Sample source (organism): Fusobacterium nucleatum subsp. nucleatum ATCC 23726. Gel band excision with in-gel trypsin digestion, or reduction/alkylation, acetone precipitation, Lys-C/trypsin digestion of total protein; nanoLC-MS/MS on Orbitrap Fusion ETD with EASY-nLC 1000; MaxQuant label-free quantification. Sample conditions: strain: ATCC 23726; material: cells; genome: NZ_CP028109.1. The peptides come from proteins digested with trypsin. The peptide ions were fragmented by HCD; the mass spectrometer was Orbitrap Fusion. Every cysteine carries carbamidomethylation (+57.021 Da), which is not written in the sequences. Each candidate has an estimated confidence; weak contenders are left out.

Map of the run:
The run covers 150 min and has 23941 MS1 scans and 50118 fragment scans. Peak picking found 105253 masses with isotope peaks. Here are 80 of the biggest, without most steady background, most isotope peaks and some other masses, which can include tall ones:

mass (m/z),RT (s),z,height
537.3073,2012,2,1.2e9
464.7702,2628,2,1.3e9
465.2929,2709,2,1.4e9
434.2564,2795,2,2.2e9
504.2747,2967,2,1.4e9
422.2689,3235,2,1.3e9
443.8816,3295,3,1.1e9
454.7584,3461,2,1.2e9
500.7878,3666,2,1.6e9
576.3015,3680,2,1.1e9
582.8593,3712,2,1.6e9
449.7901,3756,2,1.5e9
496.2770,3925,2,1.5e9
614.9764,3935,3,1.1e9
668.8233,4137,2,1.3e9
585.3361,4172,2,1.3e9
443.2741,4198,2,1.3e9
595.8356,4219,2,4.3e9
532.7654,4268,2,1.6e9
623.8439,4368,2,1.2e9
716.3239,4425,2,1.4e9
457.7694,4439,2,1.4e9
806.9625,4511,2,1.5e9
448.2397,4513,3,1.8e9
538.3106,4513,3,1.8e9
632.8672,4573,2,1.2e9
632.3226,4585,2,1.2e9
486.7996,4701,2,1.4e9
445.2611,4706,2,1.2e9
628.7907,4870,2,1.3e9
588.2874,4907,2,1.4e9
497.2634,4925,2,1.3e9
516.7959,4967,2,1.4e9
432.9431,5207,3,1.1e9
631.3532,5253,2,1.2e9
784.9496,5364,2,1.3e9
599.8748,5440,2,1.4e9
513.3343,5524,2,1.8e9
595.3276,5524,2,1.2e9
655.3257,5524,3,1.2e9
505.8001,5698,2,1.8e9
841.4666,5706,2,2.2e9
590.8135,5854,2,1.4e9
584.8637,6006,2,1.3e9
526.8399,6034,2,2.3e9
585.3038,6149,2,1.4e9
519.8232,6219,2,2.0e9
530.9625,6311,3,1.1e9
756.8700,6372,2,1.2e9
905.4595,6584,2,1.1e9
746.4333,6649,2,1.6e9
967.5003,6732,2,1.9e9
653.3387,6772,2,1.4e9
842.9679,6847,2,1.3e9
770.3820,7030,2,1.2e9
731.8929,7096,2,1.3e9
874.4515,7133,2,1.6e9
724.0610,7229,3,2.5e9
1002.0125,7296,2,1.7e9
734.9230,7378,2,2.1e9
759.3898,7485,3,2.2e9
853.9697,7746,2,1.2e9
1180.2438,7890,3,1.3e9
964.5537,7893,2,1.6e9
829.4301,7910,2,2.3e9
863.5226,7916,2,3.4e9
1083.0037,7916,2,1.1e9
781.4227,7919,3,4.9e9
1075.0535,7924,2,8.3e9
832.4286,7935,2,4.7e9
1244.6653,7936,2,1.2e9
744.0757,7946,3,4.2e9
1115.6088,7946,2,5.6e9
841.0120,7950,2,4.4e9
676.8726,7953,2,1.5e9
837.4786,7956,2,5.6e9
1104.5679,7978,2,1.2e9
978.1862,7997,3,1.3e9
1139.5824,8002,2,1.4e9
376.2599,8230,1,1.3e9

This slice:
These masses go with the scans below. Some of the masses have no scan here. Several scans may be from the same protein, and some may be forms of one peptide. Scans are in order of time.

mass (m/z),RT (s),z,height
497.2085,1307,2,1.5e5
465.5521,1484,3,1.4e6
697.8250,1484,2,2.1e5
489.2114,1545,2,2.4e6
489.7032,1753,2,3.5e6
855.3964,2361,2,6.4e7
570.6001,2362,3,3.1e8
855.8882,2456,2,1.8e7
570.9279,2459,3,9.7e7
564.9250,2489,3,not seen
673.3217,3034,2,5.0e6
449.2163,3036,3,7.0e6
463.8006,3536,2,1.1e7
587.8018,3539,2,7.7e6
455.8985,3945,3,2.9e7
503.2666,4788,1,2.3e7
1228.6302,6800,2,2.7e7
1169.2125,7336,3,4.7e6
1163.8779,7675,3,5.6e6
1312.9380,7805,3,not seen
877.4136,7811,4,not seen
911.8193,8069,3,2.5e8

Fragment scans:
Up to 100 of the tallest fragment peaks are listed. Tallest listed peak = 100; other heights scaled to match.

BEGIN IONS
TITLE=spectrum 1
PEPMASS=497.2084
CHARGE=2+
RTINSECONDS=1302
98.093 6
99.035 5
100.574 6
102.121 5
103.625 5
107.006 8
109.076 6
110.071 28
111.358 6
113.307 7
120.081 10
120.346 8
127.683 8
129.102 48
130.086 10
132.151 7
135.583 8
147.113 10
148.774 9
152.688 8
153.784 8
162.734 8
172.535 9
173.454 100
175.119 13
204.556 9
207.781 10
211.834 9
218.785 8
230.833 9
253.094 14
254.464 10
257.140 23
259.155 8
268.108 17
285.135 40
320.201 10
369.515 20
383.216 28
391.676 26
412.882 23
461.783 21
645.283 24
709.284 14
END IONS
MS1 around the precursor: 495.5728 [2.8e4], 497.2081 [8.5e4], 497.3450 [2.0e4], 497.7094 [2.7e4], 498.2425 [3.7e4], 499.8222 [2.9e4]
Assignment: FHNGDEM[Oxidation]K - probable, 90%
Source protein: ABC transporter, substrate-binding protein, family 5 (oppA3, D5RBV3)
Marked peaks: 147.113 [y1+]; 709.284 [y6+]; 285.135 [b2+]; 129.102 [y1-H2O+]; 130.086 [y1-NH3+]; 645.283 [y6-CH4SO+]; 257.140 [a2+]; 110.071 [imm(H)]; 120.081 [imm(F)]

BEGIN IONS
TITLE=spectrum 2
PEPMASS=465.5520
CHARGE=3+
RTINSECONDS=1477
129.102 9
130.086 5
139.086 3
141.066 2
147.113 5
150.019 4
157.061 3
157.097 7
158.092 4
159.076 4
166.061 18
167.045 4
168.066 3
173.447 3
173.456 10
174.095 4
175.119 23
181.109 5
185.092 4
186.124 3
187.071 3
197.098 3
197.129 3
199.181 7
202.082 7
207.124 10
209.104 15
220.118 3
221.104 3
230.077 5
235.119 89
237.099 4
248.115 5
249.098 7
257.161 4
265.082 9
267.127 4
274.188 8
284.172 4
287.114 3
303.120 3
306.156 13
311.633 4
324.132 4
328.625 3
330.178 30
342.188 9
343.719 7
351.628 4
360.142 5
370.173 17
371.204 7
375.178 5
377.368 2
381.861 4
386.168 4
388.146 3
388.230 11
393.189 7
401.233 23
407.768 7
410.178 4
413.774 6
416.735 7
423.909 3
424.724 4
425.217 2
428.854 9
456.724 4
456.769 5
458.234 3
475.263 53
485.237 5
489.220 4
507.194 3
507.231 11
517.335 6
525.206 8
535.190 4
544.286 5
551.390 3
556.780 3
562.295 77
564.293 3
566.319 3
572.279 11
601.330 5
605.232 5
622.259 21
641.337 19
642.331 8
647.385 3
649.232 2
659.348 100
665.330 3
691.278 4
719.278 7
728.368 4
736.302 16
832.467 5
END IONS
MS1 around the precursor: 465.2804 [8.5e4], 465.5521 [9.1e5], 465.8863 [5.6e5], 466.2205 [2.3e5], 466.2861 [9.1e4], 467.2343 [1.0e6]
Assignment: PHASNDNPSSNVR - confident, 99%
Source protein: ABC transporter, substrate-binding protein, family 5 (oppA3, D5RBV3)
Marked peaks: 175.119 [y1+]; 274.188 [y2+]; 388.230 [y3+]; 475.263 [y4+]; 562.295 [y5+]; 659.348 [y6+]; 330.178 [y6++]; 235.119 [b2+]; 306.156 [b3+]; 393.189 [b4+]; 197.098 [b4++]; 507.231 [b5+]; 622.259 [b6+]; 311.633 [b6++]; 736.302 [b7+]; 158.092 [y1-NH3+]; 257.161 [y2-NH3+]; 371.204 [y3-NH3+]; 458.234 [y4-NH3+]; 544.286 [y5-H2O+]; 641.337 [y6-H2O+]; 375.178 [b4-H2O+]; 489.220 [b5-H2O+]; 605.232 [b6-NH3+]; 303.120 [b6-NH3++]; 719.278 [b7-NH3+]; 360.142 [b7-NH3++]; 207.124 [a2+]; 141.066 [int. AS-H2O]; 157.097 [int. PS-CO]; 159.076 [int. AS]; 181.109 [int. HA-CO]; 185.092 [int. PS]; 202.082 [int. SN]; 209.104 [int. HA]; 230.077 [int. ND]; 386.168 [int. NPSS]; 388.146 [int. ASND]; 410.178 [int. HASN]; 485.237 [int. PSSNV]

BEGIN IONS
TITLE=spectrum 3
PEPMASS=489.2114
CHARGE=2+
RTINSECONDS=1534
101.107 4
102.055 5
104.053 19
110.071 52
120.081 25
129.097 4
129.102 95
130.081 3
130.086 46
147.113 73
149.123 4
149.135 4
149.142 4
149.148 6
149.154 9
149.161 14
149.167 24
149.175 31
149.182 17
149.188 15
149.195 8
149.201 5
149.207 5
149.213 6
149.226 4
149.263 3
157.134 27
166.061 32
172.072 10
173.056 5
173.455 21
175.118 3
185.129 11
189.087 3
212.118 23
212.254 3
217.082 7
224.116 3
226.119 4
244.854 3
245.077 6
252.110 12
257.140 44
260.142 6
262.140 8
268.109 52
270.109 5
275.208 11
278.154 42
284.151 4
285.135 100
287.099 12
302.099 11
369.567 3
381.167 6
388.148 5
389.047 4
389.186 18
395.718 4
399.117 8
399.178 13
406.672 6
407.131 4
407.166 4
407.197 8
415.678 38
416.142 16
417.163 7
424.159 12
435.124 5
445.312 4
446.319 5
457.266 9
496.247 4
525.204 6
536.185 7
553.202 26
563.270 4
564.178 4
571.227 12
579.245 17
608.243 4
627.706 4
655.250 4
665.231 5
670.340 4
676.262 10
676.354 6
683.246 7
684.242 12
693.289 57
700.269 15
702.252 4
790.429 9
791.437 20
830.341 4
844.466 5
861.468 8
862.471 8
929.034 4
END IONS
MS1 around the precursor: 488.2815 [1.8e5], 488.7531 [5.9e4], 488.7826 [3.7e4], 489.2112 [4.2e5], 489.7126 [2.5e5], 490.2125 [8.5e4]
Relative to scan 1, the neutral mass is about 15.99 Da lighter. Recurring here: that scan's b2+ and y1+. Shifted by that mass: scan 1's y6+ to 693.289.
Assignment: FHNGDEMK - confident, 99%
Source protein: ABC transporter, substrate-binding protein, family 5 (oppA3, D5RBV3)
Marked peaks: 147.113 [y1+]; 278.154 [y2+]; 407.197 [y3+]; 579.245 [y5+]; 693.289 [y6+]; 830.341 [y7+]; 415.678 [y7++]; 285.135 [b2+]; 399.178 [b3+]; 571.227 [b5+]; 700.269 [b6+]; 129.102 [y1-H2O+]; 130.086 [y1-NH3+]; 260.142 [y2-H2O+]; 389.186 [y3-H2O+]; 676.262 [y6-NH3+]; 406.672 [y7-H2O++]; 407.166 [y7-NH3++]; 381.167 [b3-H2O+]; 683.246 [b6-NH3+]; 257.140 [a2+]; 172.072 [int. NG]; 173.056 [int. GD]; 217.082 [int. DE-CO]; 224.116 [int. HN-CO]; 245.077 [int. DE]; 252.110 [int. HN]; 287.099 [int. NGD]; 302.099 [int. GDE]; 416.142 [int. NGDE]; 424.159 [int. HNGD]; 101.107 [imm(K)]; 102.055 [imm(E)]; 104.053 [imm(M)]; 110.071 [imm(H)]; 120.081 [imm(F)]

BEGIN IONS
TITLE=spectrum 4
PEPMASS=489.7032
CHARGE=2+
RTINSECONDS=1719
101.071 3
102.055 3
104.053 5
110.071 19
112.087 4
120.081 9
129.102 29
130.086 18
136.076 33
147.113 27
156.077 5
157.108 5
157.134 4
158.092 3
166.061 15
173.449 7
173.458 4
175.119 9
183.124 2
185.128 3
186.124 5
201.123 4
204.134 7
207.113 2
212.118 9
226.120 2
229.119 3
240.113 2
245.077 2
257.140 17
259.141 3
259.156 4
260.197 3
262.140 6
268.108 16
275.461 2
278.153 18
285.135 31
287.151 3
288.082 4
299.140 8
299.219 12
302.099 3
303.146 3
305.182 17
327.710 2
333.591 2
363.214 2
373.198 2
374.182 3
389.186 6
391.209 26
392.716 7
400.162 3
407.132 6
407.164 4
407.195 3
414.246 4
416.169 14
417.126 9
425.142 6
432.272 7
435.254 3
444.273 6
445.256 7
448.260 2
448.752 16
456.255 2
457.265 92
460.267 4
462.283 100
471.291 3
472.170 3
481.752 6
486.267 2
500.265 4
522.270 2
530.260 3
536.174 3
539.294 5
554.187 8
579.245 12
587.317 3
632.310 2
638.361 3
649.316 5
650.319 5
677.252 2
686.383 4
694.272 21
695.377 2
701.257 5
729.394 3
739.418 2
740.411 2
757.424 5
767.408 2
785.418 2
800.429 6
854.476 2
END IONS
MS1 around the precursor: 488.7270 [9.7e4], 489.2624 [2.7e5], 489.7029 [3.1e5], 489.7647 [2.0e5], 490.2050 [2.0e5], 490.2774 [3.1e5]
Against scan 3, this peptide measures about 0.98 Da heavier. Recurring here: scan 3's b2+, y1+, y2+, y3+ and y5+. Shifted by that mass, divided by the ion's charge: that scan's b3+ to 400.162, b6+ to 701.257, y6+ to 694.272, y7++ to 416.169.
Assignment: FHN[Deamidated]GDEMK - confident, 99%
Source protein: ABC transporter, substrate-binding protein, family 5 (oppA3, D5RBV3)
Marked peaks: 147.113 [y1+]; 278.153 [y2+]; 407.195 [y3+]; 579.245 [y5+]; 694.272 [y6+]; 416.169 [y7++]; 285.135 [b2+]; 400.162 [b3+]; 701.257 [b6+]; 129.102 [y1-H2O+]; 130.086 [y1-NH3+]; 389.186 [y3-H2O+]; 677.252 [y6-NH3+]; 407.164 [y7-H2O++]; 257.140 [a2+]; 288.082 [int. N[Deamidated]GD]; 302.099 [int. GDE]; 417.126 [int. N[Deamidated]GDE]; 425.142 [int. HN[Deamidated]GD]; 102.055 [imm(E)]; 104.053 [imm(M)]; 110.071 [imm(H)]; 120.081 [imm(F)]

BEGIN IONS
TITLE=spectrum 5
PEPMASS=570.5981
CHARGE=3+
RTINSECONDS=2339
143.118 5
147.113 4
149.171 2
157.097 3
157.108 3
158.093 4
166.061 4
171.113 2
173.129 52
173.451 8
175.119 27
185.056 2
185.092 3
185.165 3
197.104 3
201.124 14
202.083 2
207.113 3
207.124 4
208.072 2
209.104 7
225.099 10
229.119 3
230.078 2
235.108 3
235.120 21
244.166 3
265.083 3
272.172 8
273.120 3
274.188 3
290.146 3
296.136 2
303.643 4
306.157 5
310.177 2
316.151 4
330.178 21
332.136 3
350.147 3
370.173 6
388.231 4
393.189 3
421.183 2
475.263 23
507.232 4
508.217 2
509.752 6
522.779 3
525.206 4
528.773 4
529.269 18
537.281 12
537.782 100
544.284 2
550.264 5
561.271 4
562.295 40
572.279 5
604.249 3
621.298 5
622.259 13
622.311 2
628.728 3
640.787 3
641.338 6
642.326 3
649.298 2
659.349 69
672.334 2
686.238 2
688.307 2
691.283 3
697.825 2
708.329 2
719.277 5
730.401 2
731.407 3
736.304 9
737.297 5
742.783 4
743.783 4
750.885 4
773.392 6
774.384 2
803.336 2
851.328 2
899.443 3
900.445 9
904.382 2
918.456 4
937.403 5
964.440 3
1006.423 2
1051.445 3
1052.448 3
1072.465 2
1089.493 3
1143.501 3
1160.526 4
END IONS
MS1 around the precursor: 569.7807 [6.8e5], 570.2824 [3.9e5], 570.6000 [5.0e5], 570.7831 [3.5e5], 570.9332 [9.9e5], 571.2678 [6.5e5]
Relative to scan 2, the neutral mass is about 315.14 Da heavier. Shared peaks include that scan's y1+, y2+, y3+, y4+, y5+, y6+ and y6++. Shifted by that mass: scan 2's b2+ to 550.264 (b5+ here), b3+ to 621.298 (b6+ here), b4+ to 708.329 (b7+ here), b6+ to 937.403 (b9+ here), b7+ to 1051.445 (b10+ here).
Assignment: SLDPHASNDNPSSNVR - confident, 99%
Source protein: ABC transporter, substrate-binding protein, family 5 (oppA3, D5RBV3)
Marked peaks: 175.119 [y1+]; 274.188 [y2+]; 388.231 [y3+]; 475.263 [y4+]; 562.295 [y5+]; 659.349 [y6+]; 330.178 [y6++]; 773.392 [y7+]; 1089.493 [y10+]; 1160.526 [y11+]; 649.298 [y12++]; 697.825 [y13++]; 201.124 [b2+]; 316.151 [b3+]; 550.264 [b5+]; 621.298 [b6+]; 708.329 [b7+]; 937.403 [b9+]; 1051.445 [b10+]; 157.108 [y1-H2O+]; 158.093 [y1-NH3+]; 544.284 [y5-H2O+]; 641.338 [y6-H2O+]; 642.326 [y6-NH3+]; 1072.465 [y10-NH3+]; 1143.501 [y11-NH3+]; 640.787 [y12-NH3++]; 173.129 [a2+]; 157.097 [int. PS-CO]; 185.092 [int. PS]; 202.083 [int. SN]; 207.124 [int. PH-CO]; 209.104 [int. HA]; 229.119 [int. LD]; 230.078 [int. ND]; 235.120 [int. PH]; 273.120 [int. ASN]; 296.136 [int. HAS]; 306.157 [int. PHA]; 350.147 [int. DPH]; 393.189 [int. PHAS]; 421.183 [int. DPHA]; 507.232 [int. PHASN]; 622.259 [int. PHASND]; 1052.448 [b10+ isotope]

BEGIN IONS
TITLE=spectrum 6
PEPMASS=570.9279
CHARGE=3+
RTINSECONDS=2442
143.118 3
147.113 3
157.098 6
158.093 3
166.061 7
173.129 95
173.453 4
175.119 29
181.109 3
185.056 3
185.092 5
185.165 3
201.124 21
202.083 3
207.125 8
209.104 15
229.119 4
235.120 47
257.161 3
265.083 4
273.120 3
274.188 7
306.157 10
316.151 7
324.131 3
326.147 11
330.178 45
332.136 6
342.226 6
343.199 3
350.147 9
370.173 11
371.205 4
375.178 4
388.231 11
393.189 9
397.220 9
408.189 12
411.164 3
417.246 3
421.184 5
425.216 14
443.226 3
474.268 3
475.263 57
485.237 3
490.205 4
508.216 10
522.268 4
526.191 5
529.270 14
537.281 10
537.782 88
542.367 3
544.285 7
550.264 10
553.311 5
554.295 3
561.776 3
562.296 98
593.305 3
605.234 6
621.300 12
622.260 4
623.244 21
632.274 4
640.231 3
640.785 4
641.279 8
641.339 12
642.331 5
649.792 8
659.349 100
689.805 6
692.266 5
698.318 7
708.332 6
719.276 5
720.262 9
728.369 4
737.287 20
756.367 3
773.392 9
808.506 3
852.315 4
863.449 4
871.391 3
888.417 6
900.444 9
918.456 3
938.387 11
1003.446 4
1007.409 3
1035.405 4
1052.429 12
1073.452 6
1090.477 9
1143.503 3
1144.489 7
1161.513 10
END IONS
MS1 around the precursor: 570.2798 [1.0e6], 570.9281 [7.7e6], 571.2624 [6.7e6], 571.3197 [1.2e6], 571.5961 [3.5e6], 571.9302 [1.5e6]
Against scan 5, the neutral mass is about 0.99 Da heavier. The peaks in common include scan 5's y1+, y2+, y3+, y4+, y5+, y6+, y6++ and y7+. Shifted by that mass, divided by the ion's charge: scan 5's b9+ to 938.387, b10+ to 1052.429, y10+ to 1090.477, y11+ to 1161.513, y12++ to 649.792.
Assignment: SLDPHASN[Deamidated]DNPSSNVR - confident, 99%
Source protein: ABC transporter, substrate-binding protein, family 5 (oppA3, D5RBV3)
Marked peaks: 175.119 [y1+]; 274.188 [y2+]; 388.231 [y3+]; 475.263 [y4+]; 562.296 [y5+]; 659.349 [y6+]; 330.178 [y6++]; 773.392 [y7+]; 888.417 [y8+]; 1003.446 [y9+]; 1090.477 [y10+]; 1161.513 [y11+]; 649.792 [y12++]; 698.318 [y13++]; 201.124 [b2+]; 316.151 [b3+]; 550.264 [b5+]; 621.300 [b6+]; 708.332 [b7+]; 938.387 [b9+]; 1052.429 [b10+]; 158.093 [y1-NH3+]; 257.161 [y2-NH3+]; 371.205 [y3-NH3+]; 544.285 [y5-H2O+]; 641.339 [y6-H2O+]; 756.367 [y7-NH3+]; 871.391 [y8-NH3+]; 1073.452 [y10-NH3+]; 1143.503 [y11-H2O+]; 1144.489 [y11-NH3+]; 640.785 [y12-H2O++]; 641.279 [y12-NH3++]; 689.805 [y13-NH3++]; 1035.405 [b10-NH3+]; 173.129 [a2+]; 522.268 [a5+]; 593.305 [a6+]; 157.098 [int. PS-CO]; 181.109 [int. HA-CO]; 185.092 [int. PS]; 202.083 [int. SN]; 207.125 [int. PH-CO]; 209.104 [int. HA]; 229.119 [int. LD]; 235.120 [int. PH]; 306.157 [int. PHA]; 350.147 [int. DPH]; 393.189 [int. PHAS]; 411.164 [int. HASN[Deamidated]]; 421.184 [int. DPHA]; 485.237 [int. PSSNV]; 508.216 [int. PHASN[Deamidated]]; 623.244 [int. PHASN[Deamidated]D]

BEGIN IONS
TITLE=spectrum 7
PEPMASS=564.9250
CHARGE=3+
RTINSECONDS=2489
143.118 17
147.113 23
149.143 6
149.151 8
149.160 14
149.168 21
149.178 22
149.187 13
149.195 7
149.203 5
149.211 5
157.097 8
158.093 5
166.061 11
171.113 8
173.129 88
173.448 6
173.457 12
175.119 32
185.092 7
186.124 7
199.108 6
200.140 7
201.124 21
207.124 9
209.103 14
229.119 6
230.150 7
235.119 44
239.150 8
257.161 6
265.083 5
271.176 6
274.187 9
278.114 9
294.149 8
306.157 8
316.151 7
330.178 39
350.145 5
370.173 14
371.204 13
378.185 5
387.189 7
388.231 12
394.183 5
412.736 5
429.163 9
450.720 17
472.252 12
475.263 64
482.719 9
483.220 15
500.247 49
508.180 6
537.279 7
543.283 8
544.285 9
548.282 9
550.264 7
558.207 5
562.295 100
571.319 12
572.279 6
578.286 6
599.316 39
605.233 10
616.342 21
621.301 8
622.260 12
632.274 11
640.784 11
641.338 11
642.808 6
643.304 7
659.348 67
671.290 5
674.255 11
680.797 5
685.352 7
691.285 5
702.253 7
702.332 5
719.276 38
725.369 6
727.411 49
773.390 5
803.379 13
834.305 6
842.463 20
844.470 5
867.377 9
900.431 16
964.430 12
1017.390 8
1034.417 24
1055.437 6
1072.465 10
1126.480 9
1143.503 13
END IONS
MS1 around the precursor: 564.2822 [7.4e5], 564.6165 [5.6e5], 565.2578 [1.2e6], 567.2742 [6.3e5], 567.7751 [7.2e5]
Against scan 5, the neutral mass is about 17.02 Da lighter. Shared peaks include scan 5's y1+, y2+, y3+, y4+, y5+, y6+, y6++ and y7+. Shifted by that mass, divided by the ion's charge: that scan's b10+ to 1034.417, y10+ to 1072.465, y11+ to 1143.503, y12++ to 640.784.
Assignment: SLDPHASN[Ammonia-loss]DNPSSNVR - likely, 65%; SLDPHASNDN[Ammonia-loss]PSSNVR - unlikely, 5%
Source protein: ABC transporter, substrate-binding protein, family 5 (oppA3, D5RBV3), if the peptide is right
Marked peaks for the first candidate: 175.119 [y1+]; 274.187 [y2+]; 388.231 [y3+]; 475.263 [y4+]; 562.295 [y5+]; 659.348 [y6+]; 330.178 [y6++]; 773.390 [y7+]; 1072.465 [y10+]; 1143.503 [y11+]; 640.784 [y12++]; 201.124 [b2+]; 316.151 [b3+]; 550.264 [b5+]; 621.301 [b6+]; 1034.417 [b10+]; 158.093 [y1-NH3+]; 257.161 [y2-NH3+]; 371.204 [y3-NH3+]; 544.285 [y5-H2O+]; 641.338 [y6-H2O+]; 1055.437 [y10-NH3+]; 1126.480 [y11-NH3+]; 632.274 [y12-NH3++]; 680.797 [y13-NH3++]; 1017.390 [b10-NH3+]; 173.129 [a2+]; 157.097 [int. PS-CO]; 185.092 [int. PS]; 207.124 [int. PH-CO]; 209.103 [int. HA]; 229.119 [int. LD]; 235.119 [int. PH]; 306.157 [int. PHA]; 350.145 [int. DPH]; 605.233 [int. PHASN[Ammonia-loss]D]

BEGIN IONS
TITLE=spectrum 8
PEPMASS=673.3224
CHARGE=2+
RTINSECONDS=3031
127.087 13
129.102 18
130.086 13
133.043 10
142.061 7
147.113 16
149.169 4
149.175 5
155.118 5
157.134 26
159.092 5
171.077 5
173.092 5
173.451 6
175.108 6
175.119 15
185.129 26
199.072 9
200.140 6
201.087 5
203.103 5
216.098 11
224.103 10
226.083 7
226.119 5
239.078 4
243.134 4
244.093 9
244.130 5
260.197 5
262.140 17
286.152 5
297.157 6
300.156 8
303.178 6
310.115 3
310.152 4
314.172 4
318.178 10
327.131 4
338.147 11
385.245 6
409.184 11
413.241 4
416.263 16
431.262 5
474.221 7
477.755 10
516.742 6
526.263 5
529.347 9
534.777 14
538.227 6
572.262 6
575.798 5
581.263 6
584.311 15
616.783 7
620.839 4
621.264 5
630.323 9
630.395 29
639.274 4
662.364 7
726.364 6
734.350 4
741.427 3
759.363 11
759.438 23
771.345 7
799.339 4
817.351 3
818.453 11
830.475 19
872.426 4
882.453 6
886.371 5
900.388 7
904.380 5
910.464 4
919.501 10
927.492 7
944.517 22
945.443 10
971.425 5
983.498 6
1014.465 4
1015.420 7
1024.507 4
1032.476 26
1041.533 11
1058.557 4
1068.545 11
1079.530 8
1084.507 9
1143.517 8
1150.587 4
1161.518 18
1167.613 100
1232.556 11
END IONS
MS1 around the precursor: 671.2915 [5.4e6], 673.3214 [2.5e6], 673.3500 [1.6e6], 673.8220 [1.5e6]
Assignment: LAESWERPDDK - confident, 99%
Source protein: ABC transporter, substrate-binding protein, family 5 (oppA3, D5RBV3)
Marked peaks: 147.113 [y1+]; 262.140 [y2+]; 474.221 [y4+]; 630.323 [y5+]; 759.363 [y6+]; 945.443 [y7+]; 1032.476 [y8+]; 516.742 [y8++]; 1161.518 [y9+]; 581.263 [y9++]; 1232.556 [y10+]; 616.783 [y10++]; 185.129 [b2+]; 314.172 [b3+]; 872.426 [b7+]; 1084.507 [b9+]; 129.102 [y1-H2O+]; 130.086 [y1-NH3+]; 244.130 [y2-H2O+]; 1014.465 [y8-H2O+]; 1143.517 [y9-H2O+]; 572.262 [y9-H2O++]; 157.134 [a2+]; 159.092 [imm(W)]

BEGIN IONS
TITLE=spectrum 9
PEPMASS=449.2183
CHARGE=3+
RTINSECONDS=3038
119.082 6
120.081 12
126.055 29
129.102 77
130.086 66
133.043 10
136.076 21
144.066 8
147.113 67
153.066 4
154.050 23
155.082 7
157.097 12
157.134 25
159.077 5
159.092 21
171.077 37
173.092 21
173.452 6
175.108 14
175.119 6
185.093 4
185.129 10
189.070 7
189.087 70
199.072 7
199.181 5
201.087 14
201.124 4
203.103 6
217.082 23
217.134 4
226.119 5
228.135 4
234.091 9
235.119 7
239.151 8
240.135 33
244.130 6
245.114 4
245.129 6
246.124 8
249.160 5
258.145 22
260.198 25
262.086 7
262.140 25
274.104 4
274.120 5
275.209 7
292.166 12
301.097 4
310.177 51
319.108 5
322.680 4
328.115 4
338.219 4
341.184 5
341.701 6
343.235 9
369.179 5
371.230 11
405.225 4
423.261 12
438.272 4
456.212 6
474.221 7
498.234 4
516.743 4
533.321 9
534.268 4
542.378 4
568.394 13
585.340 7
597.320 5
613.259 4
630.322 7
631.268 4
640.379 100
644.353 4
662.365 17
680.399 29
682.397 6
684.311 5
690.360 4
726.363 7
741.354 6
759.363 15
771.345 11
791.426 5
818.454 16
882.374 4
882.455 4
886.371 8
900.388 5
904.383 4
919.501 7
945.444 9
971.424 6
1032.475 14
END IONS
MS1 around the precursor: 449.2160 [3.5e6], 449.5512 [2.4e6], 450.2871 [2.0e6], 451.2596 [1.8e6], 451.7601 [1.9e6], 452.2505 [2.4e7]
Same neutral mass as scan 8, at another charge and at about the same time. The peaks in common include scan 8's y1+, y2+, y4+, y5+, y6+, y7+, y8+ and y8++.
Assignment: LAESWERPDDK - confident, 99%
Source protein: ABC transporter, substrate-binding protein, family 5 (oppA3, D5RBV3)
Marked peaks: 147.113 [y1+]; 262.140 [y2+]; 189.087 [y3++]; 474.221 [y4+]; 630.322 [y5+]; 759.363 [y6+]; 945.444 [y7+]; 1032.475 [y8+]; 516.743 [y8++]; 185.129 [b2+]; 129.102 [y1-H2O+]; 130.086 [y1-NH3+]; 244.130 [y2-H2O+]; 245.114 [y2-NH3+]; 456.212 [y4-H2O+]; 741.354 [y6-H2O+]; 157.134 [a2+]; 328.115 [int. PDD]; 498.234 [int. ERPD]; 159.092 [imm(W)]

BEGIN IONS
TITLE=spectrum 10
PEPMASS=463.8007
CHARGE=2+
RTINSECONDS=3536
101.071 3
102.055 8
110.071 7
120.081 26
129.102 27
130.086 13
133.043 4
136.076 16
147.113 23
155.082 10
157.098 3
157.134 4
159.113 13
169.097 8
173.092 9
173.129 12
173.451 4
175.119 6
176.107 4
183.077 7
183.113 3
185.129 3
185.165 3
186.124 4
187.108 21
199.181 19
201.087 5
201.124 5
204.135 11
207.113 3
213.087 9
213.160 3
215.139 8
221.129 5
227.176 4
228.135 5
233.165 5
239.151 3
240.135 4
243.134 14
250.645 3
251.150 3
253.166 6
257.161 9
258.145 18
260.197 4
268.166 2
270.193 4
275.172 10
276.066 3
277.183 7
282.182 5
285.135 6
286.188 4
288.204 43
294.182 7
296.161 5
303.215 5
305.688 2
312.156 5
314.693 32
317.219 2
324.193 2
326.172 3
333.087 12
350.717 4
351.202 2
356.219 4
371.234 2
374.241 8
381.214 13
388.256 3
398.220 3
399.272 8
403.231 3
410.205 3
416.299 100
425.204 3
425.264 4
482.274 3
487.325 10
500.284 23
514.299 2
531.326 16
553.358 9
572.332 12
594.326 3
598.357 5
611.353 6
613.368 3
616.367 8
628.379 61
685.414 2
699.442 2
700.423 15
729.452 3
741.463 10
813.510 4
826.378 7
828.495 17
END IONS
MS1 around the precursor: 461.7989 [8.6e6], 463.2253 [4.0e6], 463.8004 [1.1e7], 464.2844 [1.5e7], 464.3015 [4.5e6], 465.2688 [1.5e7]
Assignment: IIFHLRK - probable, 90%; IIFHIRK - unlikely, 10%
Source protein: ABC transporter, substrate-binding protein, family 5 (oppA3, D5RBV3)
Marked peaks for the first candidate: 147.113 [y1+]; 303.215 [y2+]; 416.299 [y3+]; 553.358 [y4+]; 277.183 [y4++]; 700.423 [y5+]; 350.717 [y5++]; 813.510 [y6+]; 227.176 [b2+]; 374.241 [b3+]; 129.102 [y1-H2O+]; 130.086 [y1-NH3+]; 286.188 [y2-NH3+]; 399.272 [y3-NH3+]; 199.181 [a2+]; 398.220 [int. IFH]; 110.071 [imm(H)]; 120.081 [imm(F)]

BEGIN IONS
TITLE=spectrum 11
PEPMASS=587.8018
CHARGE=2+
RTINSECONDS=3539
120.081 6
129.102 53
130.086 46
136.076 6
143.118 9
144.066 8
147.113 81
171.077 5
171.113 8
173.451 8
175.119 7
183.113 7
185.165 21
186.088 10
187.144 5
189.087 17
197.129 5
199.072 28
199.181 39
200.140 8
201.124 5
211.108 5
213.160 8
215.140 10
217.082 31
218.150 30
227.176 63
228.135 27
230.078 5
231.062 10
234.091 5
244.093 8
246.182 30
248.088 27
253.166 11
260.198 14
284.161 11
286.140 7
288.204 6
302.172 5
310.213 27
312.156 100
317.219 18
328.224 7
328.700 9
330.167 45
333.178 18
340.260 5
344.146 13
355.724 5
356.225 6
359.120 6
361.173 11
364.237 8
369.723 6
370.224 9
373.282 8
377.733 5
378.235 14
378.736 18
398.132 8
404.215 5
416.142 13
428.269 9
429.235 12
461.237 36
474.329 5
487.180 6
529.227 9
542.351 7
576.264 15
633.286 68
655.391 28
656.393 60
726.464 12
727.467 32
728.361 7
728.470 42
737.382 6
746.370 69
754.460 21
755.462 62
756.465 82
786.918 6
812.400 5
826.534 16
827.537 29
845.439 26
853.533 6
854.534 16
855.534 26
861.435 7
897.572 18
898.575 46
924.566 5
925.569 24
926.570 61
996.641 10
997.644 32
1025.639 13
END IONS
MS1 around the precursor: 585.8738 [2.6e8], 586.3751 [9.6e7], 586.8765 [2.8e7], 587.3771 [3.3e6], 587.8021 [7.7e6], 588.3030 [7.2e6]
Assignment: DTLVIGN[Deamidated]GADAK - confident, 99%
Source protein: ABC transporter, substrate-binding protein, family 5 (oppA3, D5RBV3)
Marked peaks: 147.113 [y1+]; 218.150 [y2+]; 333.178 [y3+]; 404.215 [y4+]; 461.237 [y5+]; 576.264 [y6+]; 633.286 [y7+]; 746.370 [y8+]; 845.439 [y9+]; 217.082 [b2+]; 330.167 [b3+]; 429.235 [b4+]; 129.102 [y1-H2O+]; 130.086 [y1-NH3+]; 200.140 [y2-H2O+]; 201.124 [y2-NH3+]; 728.361 [y8-H2O+]; 199.072 [b2-H2O+]; 312.156 [b3-H2O+]; 189.087 [a2+]; 302.172 [a3+]; 230.078 [int. GN[Deamidated]G]; 244.093 [int. N[Deamidated]GA]; 286.140 [int. IGN[Deamidated]]; 359.120 [int. N[Deamidated]GAD]

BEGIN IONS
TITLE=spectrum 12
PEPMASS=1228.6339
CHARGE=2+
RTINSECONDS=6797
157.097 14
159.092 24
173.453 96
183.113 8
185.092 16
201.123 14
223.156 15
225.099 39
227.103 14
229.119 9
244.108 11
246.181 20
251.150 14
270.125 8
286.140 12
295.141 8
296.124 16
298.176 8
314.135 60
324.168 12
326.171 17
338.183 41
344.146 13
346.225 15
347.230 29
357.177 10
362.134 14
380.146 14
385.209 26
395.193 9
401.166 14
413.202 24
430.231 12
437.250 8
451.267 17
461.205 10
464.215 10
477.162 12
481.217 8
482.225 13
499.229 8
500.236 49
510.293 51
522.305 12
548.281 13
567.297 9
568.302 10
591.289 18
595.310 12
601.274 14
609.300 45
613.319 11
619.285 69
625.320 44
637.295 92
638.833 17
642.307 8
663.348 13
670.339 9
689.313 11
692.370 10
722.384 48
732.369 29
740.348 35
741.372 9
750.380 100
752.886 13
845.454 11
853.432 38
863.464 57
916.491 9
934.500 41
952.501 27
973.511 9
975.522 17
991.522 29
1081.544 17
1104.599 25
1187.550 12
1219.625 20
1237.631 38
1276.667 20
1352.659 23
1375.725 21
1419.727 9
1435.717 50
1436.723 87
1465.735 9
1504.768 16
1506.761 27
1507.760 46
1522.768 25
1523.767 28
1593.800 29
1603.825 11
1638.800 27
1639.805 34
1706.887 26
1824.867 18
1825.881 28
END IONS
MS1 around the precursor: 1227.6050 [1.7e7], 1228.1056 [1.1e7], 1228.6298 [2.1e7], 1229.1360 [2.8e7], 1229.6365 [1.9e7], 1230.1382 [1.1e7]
Assignment: SPEVSHILAGIN[Deamidated]GVEVLDDYTVK - confident, 99%
Source protein: ABC transporter, substrate-binding protein, family 5 (oppA3, D5RBV3)
Marked peaks: 246.181 [y2+]; 347.230 [y3+]; 510.293 [y4+]; 625.320 [y5+]; 740.348 [y6+]; 853.432 [y7+]; 952.501 [y8+]; 1081.544 [y9+]; 1237.631 [y11+]; 1352.659 [y12+]; 1465.735 [y13+]; 1522.768 [y14+]; 1593.800 [y15+]; 1706.887 [y16+]; 185.092 [b2+]; 314.135 [b3+]; 413.202 [b4+]; 500.236 [b5+]; 637.295 [b6+]; 750.380 [b7+]; 863.464 [b8+]; 934.500 [b9+]; 991.522 [b10+]; 1104.599 [b11+]; 1219.625 [b12+]; 1276.667 [b13+]; 638.833 [b13++]; 1375.725 [b14+]; 1504.768 [b15+]; 752.886 [b15++]; 1603.825 [b16+]; 296.124 [b3-H2O+]; 395.193 [b4-H2O+]; 482.225 [b5-H2O+]; 619.285 [b6-H2O+]; 732.369 [b7-H2O+]; 845.454 [b8-H2O+]; 973.511 [b10-H2O+]; 157.097 [a2+]; 286.140 [a3+]; 385.209 [a4+]; 609.300 [a6+]; 722.384 [a7+]; 183.113 [int. TV-H2O]; 201.123 [int. TV]; 223.156 [int. HI-CO]; 225.099 [int. SH]; 227.103 [int. PE]; 229.119 [int. EV]; 251.150 [int. HI]; 324.168 [int. VSH]; 326.171 [int. PEV]; 338.183 [int. SHI]; 344.146 [int. LDD]; 357.177 [int. AGIN[Deamidated]]; 362.134 [int. DYT-H2O]; 380.146 [int. DYT]; 401.166 [int. N[Deamidated]GVE]; 437.250 [int. VSHI]; 451.267 [int. SHIL]; 663.348 [int. PEVSHI]; 1523.767 [y14+ isotope]

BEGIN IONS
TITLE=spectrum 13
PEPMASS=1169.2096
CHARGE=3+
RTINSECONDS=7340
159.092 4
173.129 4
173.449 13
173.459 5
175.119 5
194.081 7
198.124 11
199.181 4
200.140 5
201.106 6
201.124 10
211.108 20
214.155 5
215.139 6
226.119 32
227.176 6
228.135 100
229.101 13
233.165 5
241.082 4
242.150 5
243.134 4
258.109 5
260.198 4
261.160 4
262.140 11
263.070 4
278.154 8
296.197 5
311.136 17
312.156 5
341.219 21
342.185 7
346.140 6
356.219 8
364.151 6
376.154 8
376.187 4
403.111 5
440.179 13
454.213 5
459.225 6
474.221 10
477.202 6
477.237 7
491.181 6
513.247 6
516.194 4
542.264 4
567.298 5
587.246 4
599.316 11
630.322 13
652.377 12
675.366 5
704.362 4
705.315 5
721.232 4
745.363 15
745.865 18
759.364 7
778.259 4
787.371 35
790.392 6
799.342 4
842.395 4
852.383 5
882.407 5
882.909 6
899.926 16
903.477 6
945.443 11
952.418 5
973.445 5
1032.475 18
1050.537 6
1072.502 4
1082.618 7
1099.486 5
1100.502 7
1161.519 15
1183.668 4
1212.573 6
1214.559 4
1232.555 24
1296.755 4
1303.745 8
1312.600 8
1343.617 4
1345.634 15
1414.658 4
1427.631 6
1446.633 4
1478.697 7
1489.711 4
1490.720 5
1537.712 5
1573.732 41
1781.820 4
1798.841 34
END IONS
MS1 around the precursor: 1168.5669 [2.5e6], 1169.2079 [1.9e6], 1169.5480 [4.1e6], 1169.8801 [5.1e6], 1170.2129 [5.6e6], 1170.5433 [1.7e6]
Compared with scan 9, the neutral mass is about 2159.97 Da heavier. The peaks in common include scan 9's y2+, y4+, y5+, y6+, y7+ and y8+.
Assignment: VQIFDTLM[Oxidation]DLDDDGIPQPMLAESWERPDDK - probable, 90%
Source protein: ABC transporter, substrate-binding protein, family 5 (oppA3, D5RBV3)
Marked peaks: 262.140 [y2+]; 474.221 [y4+]; 630.322 [y5+]; 759.364 [y6+]; 945.443 [y7+]; 1032.475 [y8+]; 1161.519 [y9+]; 1232.555 [y10+]; 1345.634 [y11+]; 1573.732 [y13+]; 787.371 [y13++]; 1798.841 [y15+]; 899.926 [y15++]; 228.135 [b2+]; 341.219 [b3+]; 704.362 [b6+]; 229.101 [y4-NH3++]; 842.395 [y14-H2O++]; 1781.820 [y15-NH3+]; 211.108 [b2-NH3+]; 200.140 [a2+]; 198.124 [int. PQ-CO]; 214.155 [int. QI-CO]; 215.139 [int. TL]; 226.119 [int. PQ]; 233.165 [int. IF-CO]; 242.150 [int. QI]; 261.160 [int. IF]; 263.070 [int. M[Oxidation]D]; 342.185 [int. PML]; 346.140 [int. FDT-H2O]; 364.151 [int. FDT]; 376.154 [int. LM[Oxidation]D]; 376.187 [int. IFD]; 403.111 [int. DDDG]; 454.213 [int. PQPM]; 477.202 [int. DTLM[Oxidation]]; 477.237 [int. IFDT]; 491.181 [int. M[Oxidation]DLD]; 542.264 [int. PMLAE]; 567.298 [int. PQPML]; 159.092 [imm(W)]

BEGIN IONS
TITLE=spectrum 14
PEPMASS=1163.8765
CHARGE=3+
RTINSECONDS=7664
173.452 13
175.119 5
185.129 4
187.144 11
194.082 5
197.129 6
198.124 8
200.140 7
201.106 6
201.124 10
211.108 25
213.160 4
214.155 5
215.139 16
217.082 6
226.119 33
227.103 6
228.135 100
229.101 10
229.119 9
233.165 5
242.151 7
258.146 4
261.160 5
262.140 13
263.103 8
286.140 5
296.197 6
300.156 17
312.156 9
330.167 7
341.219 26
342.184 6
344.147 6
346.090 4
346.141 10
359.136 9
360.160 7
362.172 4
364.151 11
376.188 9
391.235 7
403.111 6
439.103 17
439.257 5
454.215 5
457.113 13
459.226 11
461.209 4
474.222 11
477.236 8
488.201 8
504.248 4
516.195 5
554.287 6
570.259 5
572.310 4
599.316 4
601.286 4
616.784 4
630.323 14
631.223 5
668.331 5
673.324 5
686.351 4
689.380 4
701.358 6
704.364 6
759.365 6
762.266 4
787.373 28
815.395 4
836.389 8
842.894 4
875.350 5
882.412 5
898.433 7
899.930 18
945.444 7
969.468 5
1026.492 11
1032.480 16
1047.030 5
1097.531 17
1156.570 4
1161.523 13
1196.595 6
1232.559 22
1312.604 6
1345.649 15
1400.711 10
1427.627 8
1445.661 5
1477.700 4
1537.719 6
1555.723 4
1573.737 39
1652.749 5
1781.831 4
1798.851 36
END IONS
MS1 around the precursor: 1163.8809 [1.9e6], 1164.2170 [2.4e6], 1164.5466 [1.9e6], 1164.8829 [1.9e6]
Compared with scan 13, this peptide measures about 16.00 Da lighter. The peaks in common include that scan's y8+, y9+, y10+, y11+, y13+, y13++, y15+ and y15++.
Assignment: VQIFDTLMDLDDDGIPQPMLAESWERPDDK - probable, 90%
Source protein: ABC transporter, substrate-binding protein, family 5 (oppA3, D5RBV3)
Marked peaks: 262.140 [y2+]; 474.222 [y4+]; 630.323 [y5+]; 759.365 [y6+]; 945.444 [y7+]; 1032.480 [y8+]; 1161.523 [y9+]; 1232.559 [y10+]; 616.784 [y10++]; 1345.649 [y11+]; 673.324 [y11++]; 1573.737 [y13+]; 787.373 [y13++]; 1798.851 [y15+]; 899.930 [y15++]; 228.135 [b2+]; 341.219 [b3+]; 704.364 [b6+]; 229.101 [y4-NH3++]; 1555.723 [y13-H2O+]; 842.894 [y14-NH3++]; 1781.831 [y15-NH3+]; 211.108 [b2-NH3+]; 686.351 [b6-H2O+]; 200.140 [a2+]; 185.129 [int. LA]; 187.144 [int. TL-CO]; 197.129 [int. TL-H2O]; 198.124 [int. PQ-CO]; 201.124 [int. DL-CO]; 214.155 [int. QI-CO]; 215.139 [int. TL]; 217.082 [int. DT]; 226.119 [int. PQ]; 229.119 [int. DL]; 233.165 [int. IF-CO]; 242.151 [int. QI]; 261.160 [int. IF]; 263.103 [int. FD]; 286.140 [int. DGI]; 312.156 [int. DTL-H2O]; 330.167 [int. DTL]; 342.184 [int. PML]; 344.147 [int. DLD]; 346.090 [int. DDD]; 346.141 [int. FDT-H2O]; 360.160 [int. LMD]; 364.151 [int. FDT]; 376.188 [int. IFD]; 403.111 [int. DDDG]; 454.215 [int. PQPM]; 461.209 [int. DTLM]; 477.236 [int. IFDT]; 504.248 [int. QIFD]

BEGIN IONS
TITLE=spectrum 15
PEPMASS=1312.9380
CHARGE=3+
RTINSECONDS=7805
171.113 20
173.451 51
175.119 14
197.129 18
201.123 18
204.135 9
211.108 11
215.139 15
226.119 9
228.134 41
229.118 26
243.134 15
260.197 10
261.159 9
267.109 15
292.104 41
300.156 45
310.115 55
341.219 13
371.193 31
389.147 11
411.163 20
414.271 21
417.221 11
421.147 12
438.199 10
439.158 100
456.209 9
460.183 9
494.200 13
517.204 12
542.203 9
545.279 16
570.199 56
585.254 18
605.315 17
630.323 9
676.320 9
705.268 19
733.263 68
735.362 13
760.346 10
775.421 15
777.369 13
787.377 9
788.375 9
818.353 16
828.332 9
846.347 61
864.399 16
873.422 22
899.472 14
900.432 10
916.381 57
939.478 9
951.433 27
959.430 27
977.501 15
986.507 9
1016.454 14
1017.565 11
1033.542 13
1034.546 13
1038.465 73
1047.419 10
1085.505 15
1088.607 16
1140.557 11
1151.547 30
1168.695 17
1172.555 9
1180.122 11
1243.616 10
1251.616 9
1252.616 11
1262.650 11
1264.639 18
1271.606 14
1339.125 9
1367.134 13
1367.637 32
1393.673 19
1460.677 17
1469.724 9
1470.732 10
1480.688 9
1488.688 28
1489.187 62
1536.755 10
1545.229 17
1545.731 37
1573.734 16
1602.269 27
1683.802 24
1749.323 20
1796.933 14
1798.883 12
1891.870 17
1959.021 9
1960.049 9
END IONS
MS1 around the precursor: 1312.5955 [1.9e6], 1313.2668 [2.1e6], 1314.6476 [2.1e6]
Assignment: GDHEMYLLGWGTVTRDPDYGM[Oxidation]FELVSSSTMGAAGNR - probable, 90%
Source protein: a variant or close relative of ABC transporter, substrate-binding protein, family 5 (oppA3, D5RBV3)
Marked peaks: 175.119 [y1+]; 417.221 [y4+]; 545.279 [y6+]; 676.320 [y7+]; 777.369 [y8+]; 864.399 [y9+]; 951.433 [y10+]; 1038.465 [y11+]; 310.115 [b3+]; 439.158 [b4+]; 570.199 [b5+]; 733.263 [b6+]; 846.347 [b7+]; 959.430 [b8+]; 1016.454 [b9+]; 760.346 [y8-NH3+]; 292.104 [b3-H2O+]; 421.147 [b4-H2O+]; 828.332 [b7-H2O+]; 411.163 [a4+]; 542.203 [a5+]; 705.268 [a6+]; 818.353 [a7+]

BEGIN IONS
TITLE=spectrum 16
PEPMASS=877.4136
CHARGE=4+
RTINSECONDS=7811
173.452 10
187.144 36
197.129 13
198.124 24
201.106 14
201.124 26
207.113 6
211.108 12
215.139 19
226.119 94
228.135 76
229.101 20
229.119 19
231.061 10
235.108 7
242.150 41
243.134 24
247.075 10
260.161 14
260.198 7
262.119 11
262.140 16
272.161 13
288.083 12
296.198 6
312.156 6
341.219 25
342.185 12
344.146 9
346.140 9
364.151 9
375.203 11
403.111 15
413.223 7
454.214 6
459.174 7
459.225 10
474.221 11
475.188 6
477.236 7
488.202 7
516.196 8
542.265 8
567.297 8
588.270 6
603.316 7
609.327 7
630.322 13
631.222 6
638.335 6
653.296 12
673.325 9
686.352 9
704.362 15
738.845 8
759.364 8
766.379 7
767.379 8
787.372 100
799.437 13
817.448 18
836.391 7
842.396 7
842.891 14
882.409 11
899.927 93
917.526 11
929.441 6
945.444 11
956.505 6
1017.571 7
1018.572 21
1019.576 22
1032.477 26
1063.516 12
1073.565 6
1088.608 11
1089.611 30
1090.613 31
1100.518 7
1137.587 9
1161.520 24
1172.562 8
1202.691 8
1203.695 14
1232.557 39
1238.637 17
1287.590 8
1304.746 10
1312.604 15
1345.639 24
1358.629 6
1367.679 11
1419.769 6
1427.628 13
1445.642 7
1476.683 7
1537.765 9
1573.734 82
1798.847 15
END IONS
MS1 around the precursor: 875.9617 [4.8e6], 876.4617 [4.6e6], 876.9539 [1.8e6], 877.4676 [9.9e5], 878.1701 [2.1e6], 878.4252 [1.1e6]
Assignment: VQIFDTLM[Oxidation]DLDDDGIPQPMLAESWERPDDK at M+1 - confident, 99%
Source protein: ABC transporter, substrate-binding protein, family 5 (oppA3, D5RBV3)
Marked peaks: 262.140 [y2+]; 474.221 [y4+]; 630.322 [y5+]; 759.364 [y6+]; 945.444 [y7+]; 1032.477 [y8+]; 1161.520 [y9+]; 1232.557 [y10+]; 1345.639 [y11+]; 673.325 [y11++]; 1476.683 [y12+]; 738.845 [y12++]; 1573.734 [y13+]; 787.372 [y13++]; 1798.847 [y15+]; 899.927 [y15++]; 228.135 [b2+]; 341.219 [b3+]; 603.316 [b5+]; 704.362 [b6+]; 817.448 [b7+]; 229.101 [y4-NH3++]; 842.396 [y14-H2O++]; 842.891 [y14-NH3++]; 211.108 [b2-NH3+]; 686.352 [b6-H2O+]; 799.437 [b7-H2O+]; 187.144 [int. TL-CO]; 197.129 [int. TL-H2O]; 198.124 [int. PQ-CO]; 201.124 [int. DL-CO]; 215.139 [int. TL]; 226.119 [int. PQ]; 229.119 [int. DL]; 231.061 [int. DD]; 242.150 [int. QI]; 288.083 [int. DDG]; 342.185 [int. PML]; 344.146 [int. DLD]; 346.140 [int. FDT-H2O]; 364.151 [int. FDT]; 403.111 [int. DDDG]; 413.223 [int. PMLA]; 454.214 [int. PQPM]; 459.174 [int. DLDD]; 477.236 [int. IFDT]; 542.265 [int. PMLAE]; 567.297 [int. PQPML]; 638.335 [int. PQPMLA]

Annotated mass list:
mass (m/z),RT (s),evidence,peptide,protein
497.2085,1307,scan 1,FHNGDEM[Oxidation]K,oppA3
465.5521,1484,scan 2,PHASNDNPSSNVR,oppA3
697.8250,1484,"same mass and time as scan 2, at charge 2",PHASNDNPSSNVR,oppA3
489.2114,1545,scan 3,FHNGDEMK,oppA3
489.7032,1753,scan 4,FHN[Deamidated]GDEMK,oppA3
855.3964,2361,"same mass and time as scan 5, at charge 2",SLDPHASNDNPSSNVR,oppA3
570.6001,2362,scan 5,SLDPHASNDNPSSNVR,oppA3
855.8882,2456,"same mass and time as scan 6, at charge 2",SLDPHASN[Deamidated]DNPSSNVR,oppA3
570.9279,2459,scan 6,SLDPHASN[Deamidated]DNPSSNVR,oppA3
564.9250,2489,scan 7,SLDPHASN[Ammonia-loss]DNPSSNVR (uncertain),"oppA3, if the peptide is right"
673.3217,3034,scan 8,LAESWERPDDK,oppA3
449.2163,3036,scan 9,LAESWERPDDK,oppA3
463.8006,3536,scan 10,IIFHLRK,oppA3
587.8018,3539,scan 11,DTLVIGN[Deamidated]GADAK,oppA3
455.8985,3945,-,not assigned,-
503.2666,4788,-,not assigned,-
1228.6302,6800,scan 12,SPEVSHILAGIN[Deamidated]GVEVLDDYTVK,oppA3
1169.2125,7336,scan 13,VQIFDTLM[Oxidation]DLDDDGIPQPMLAESWERPDDK,oppA3
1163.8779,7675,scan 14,VQIFDTLMDLDDDGIPQPMLAESWERPDDK,oppA3
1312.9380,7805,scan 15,GDHEMYLLGWGTVTRDPDYGM[Oxidation]FELVSSSTMGAAGNR,a variant or close relative of oppA3
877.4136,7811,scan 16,VQIFDTLM[Oxidation]DLDDDGIPQPMLAESWERPDDK at M+1,oppA3
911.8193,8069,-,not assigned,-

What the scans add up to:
- Scans 1, 2, 3, 4, 5, 6, 8, 9, 10, 11, 12, 13, 14, 15 and 16: 9 peptides of ABC transporter, substrate-binding protein, family 5 (oppA3, D5RBV3) or of its close relatives. Scan 7 may belong here too.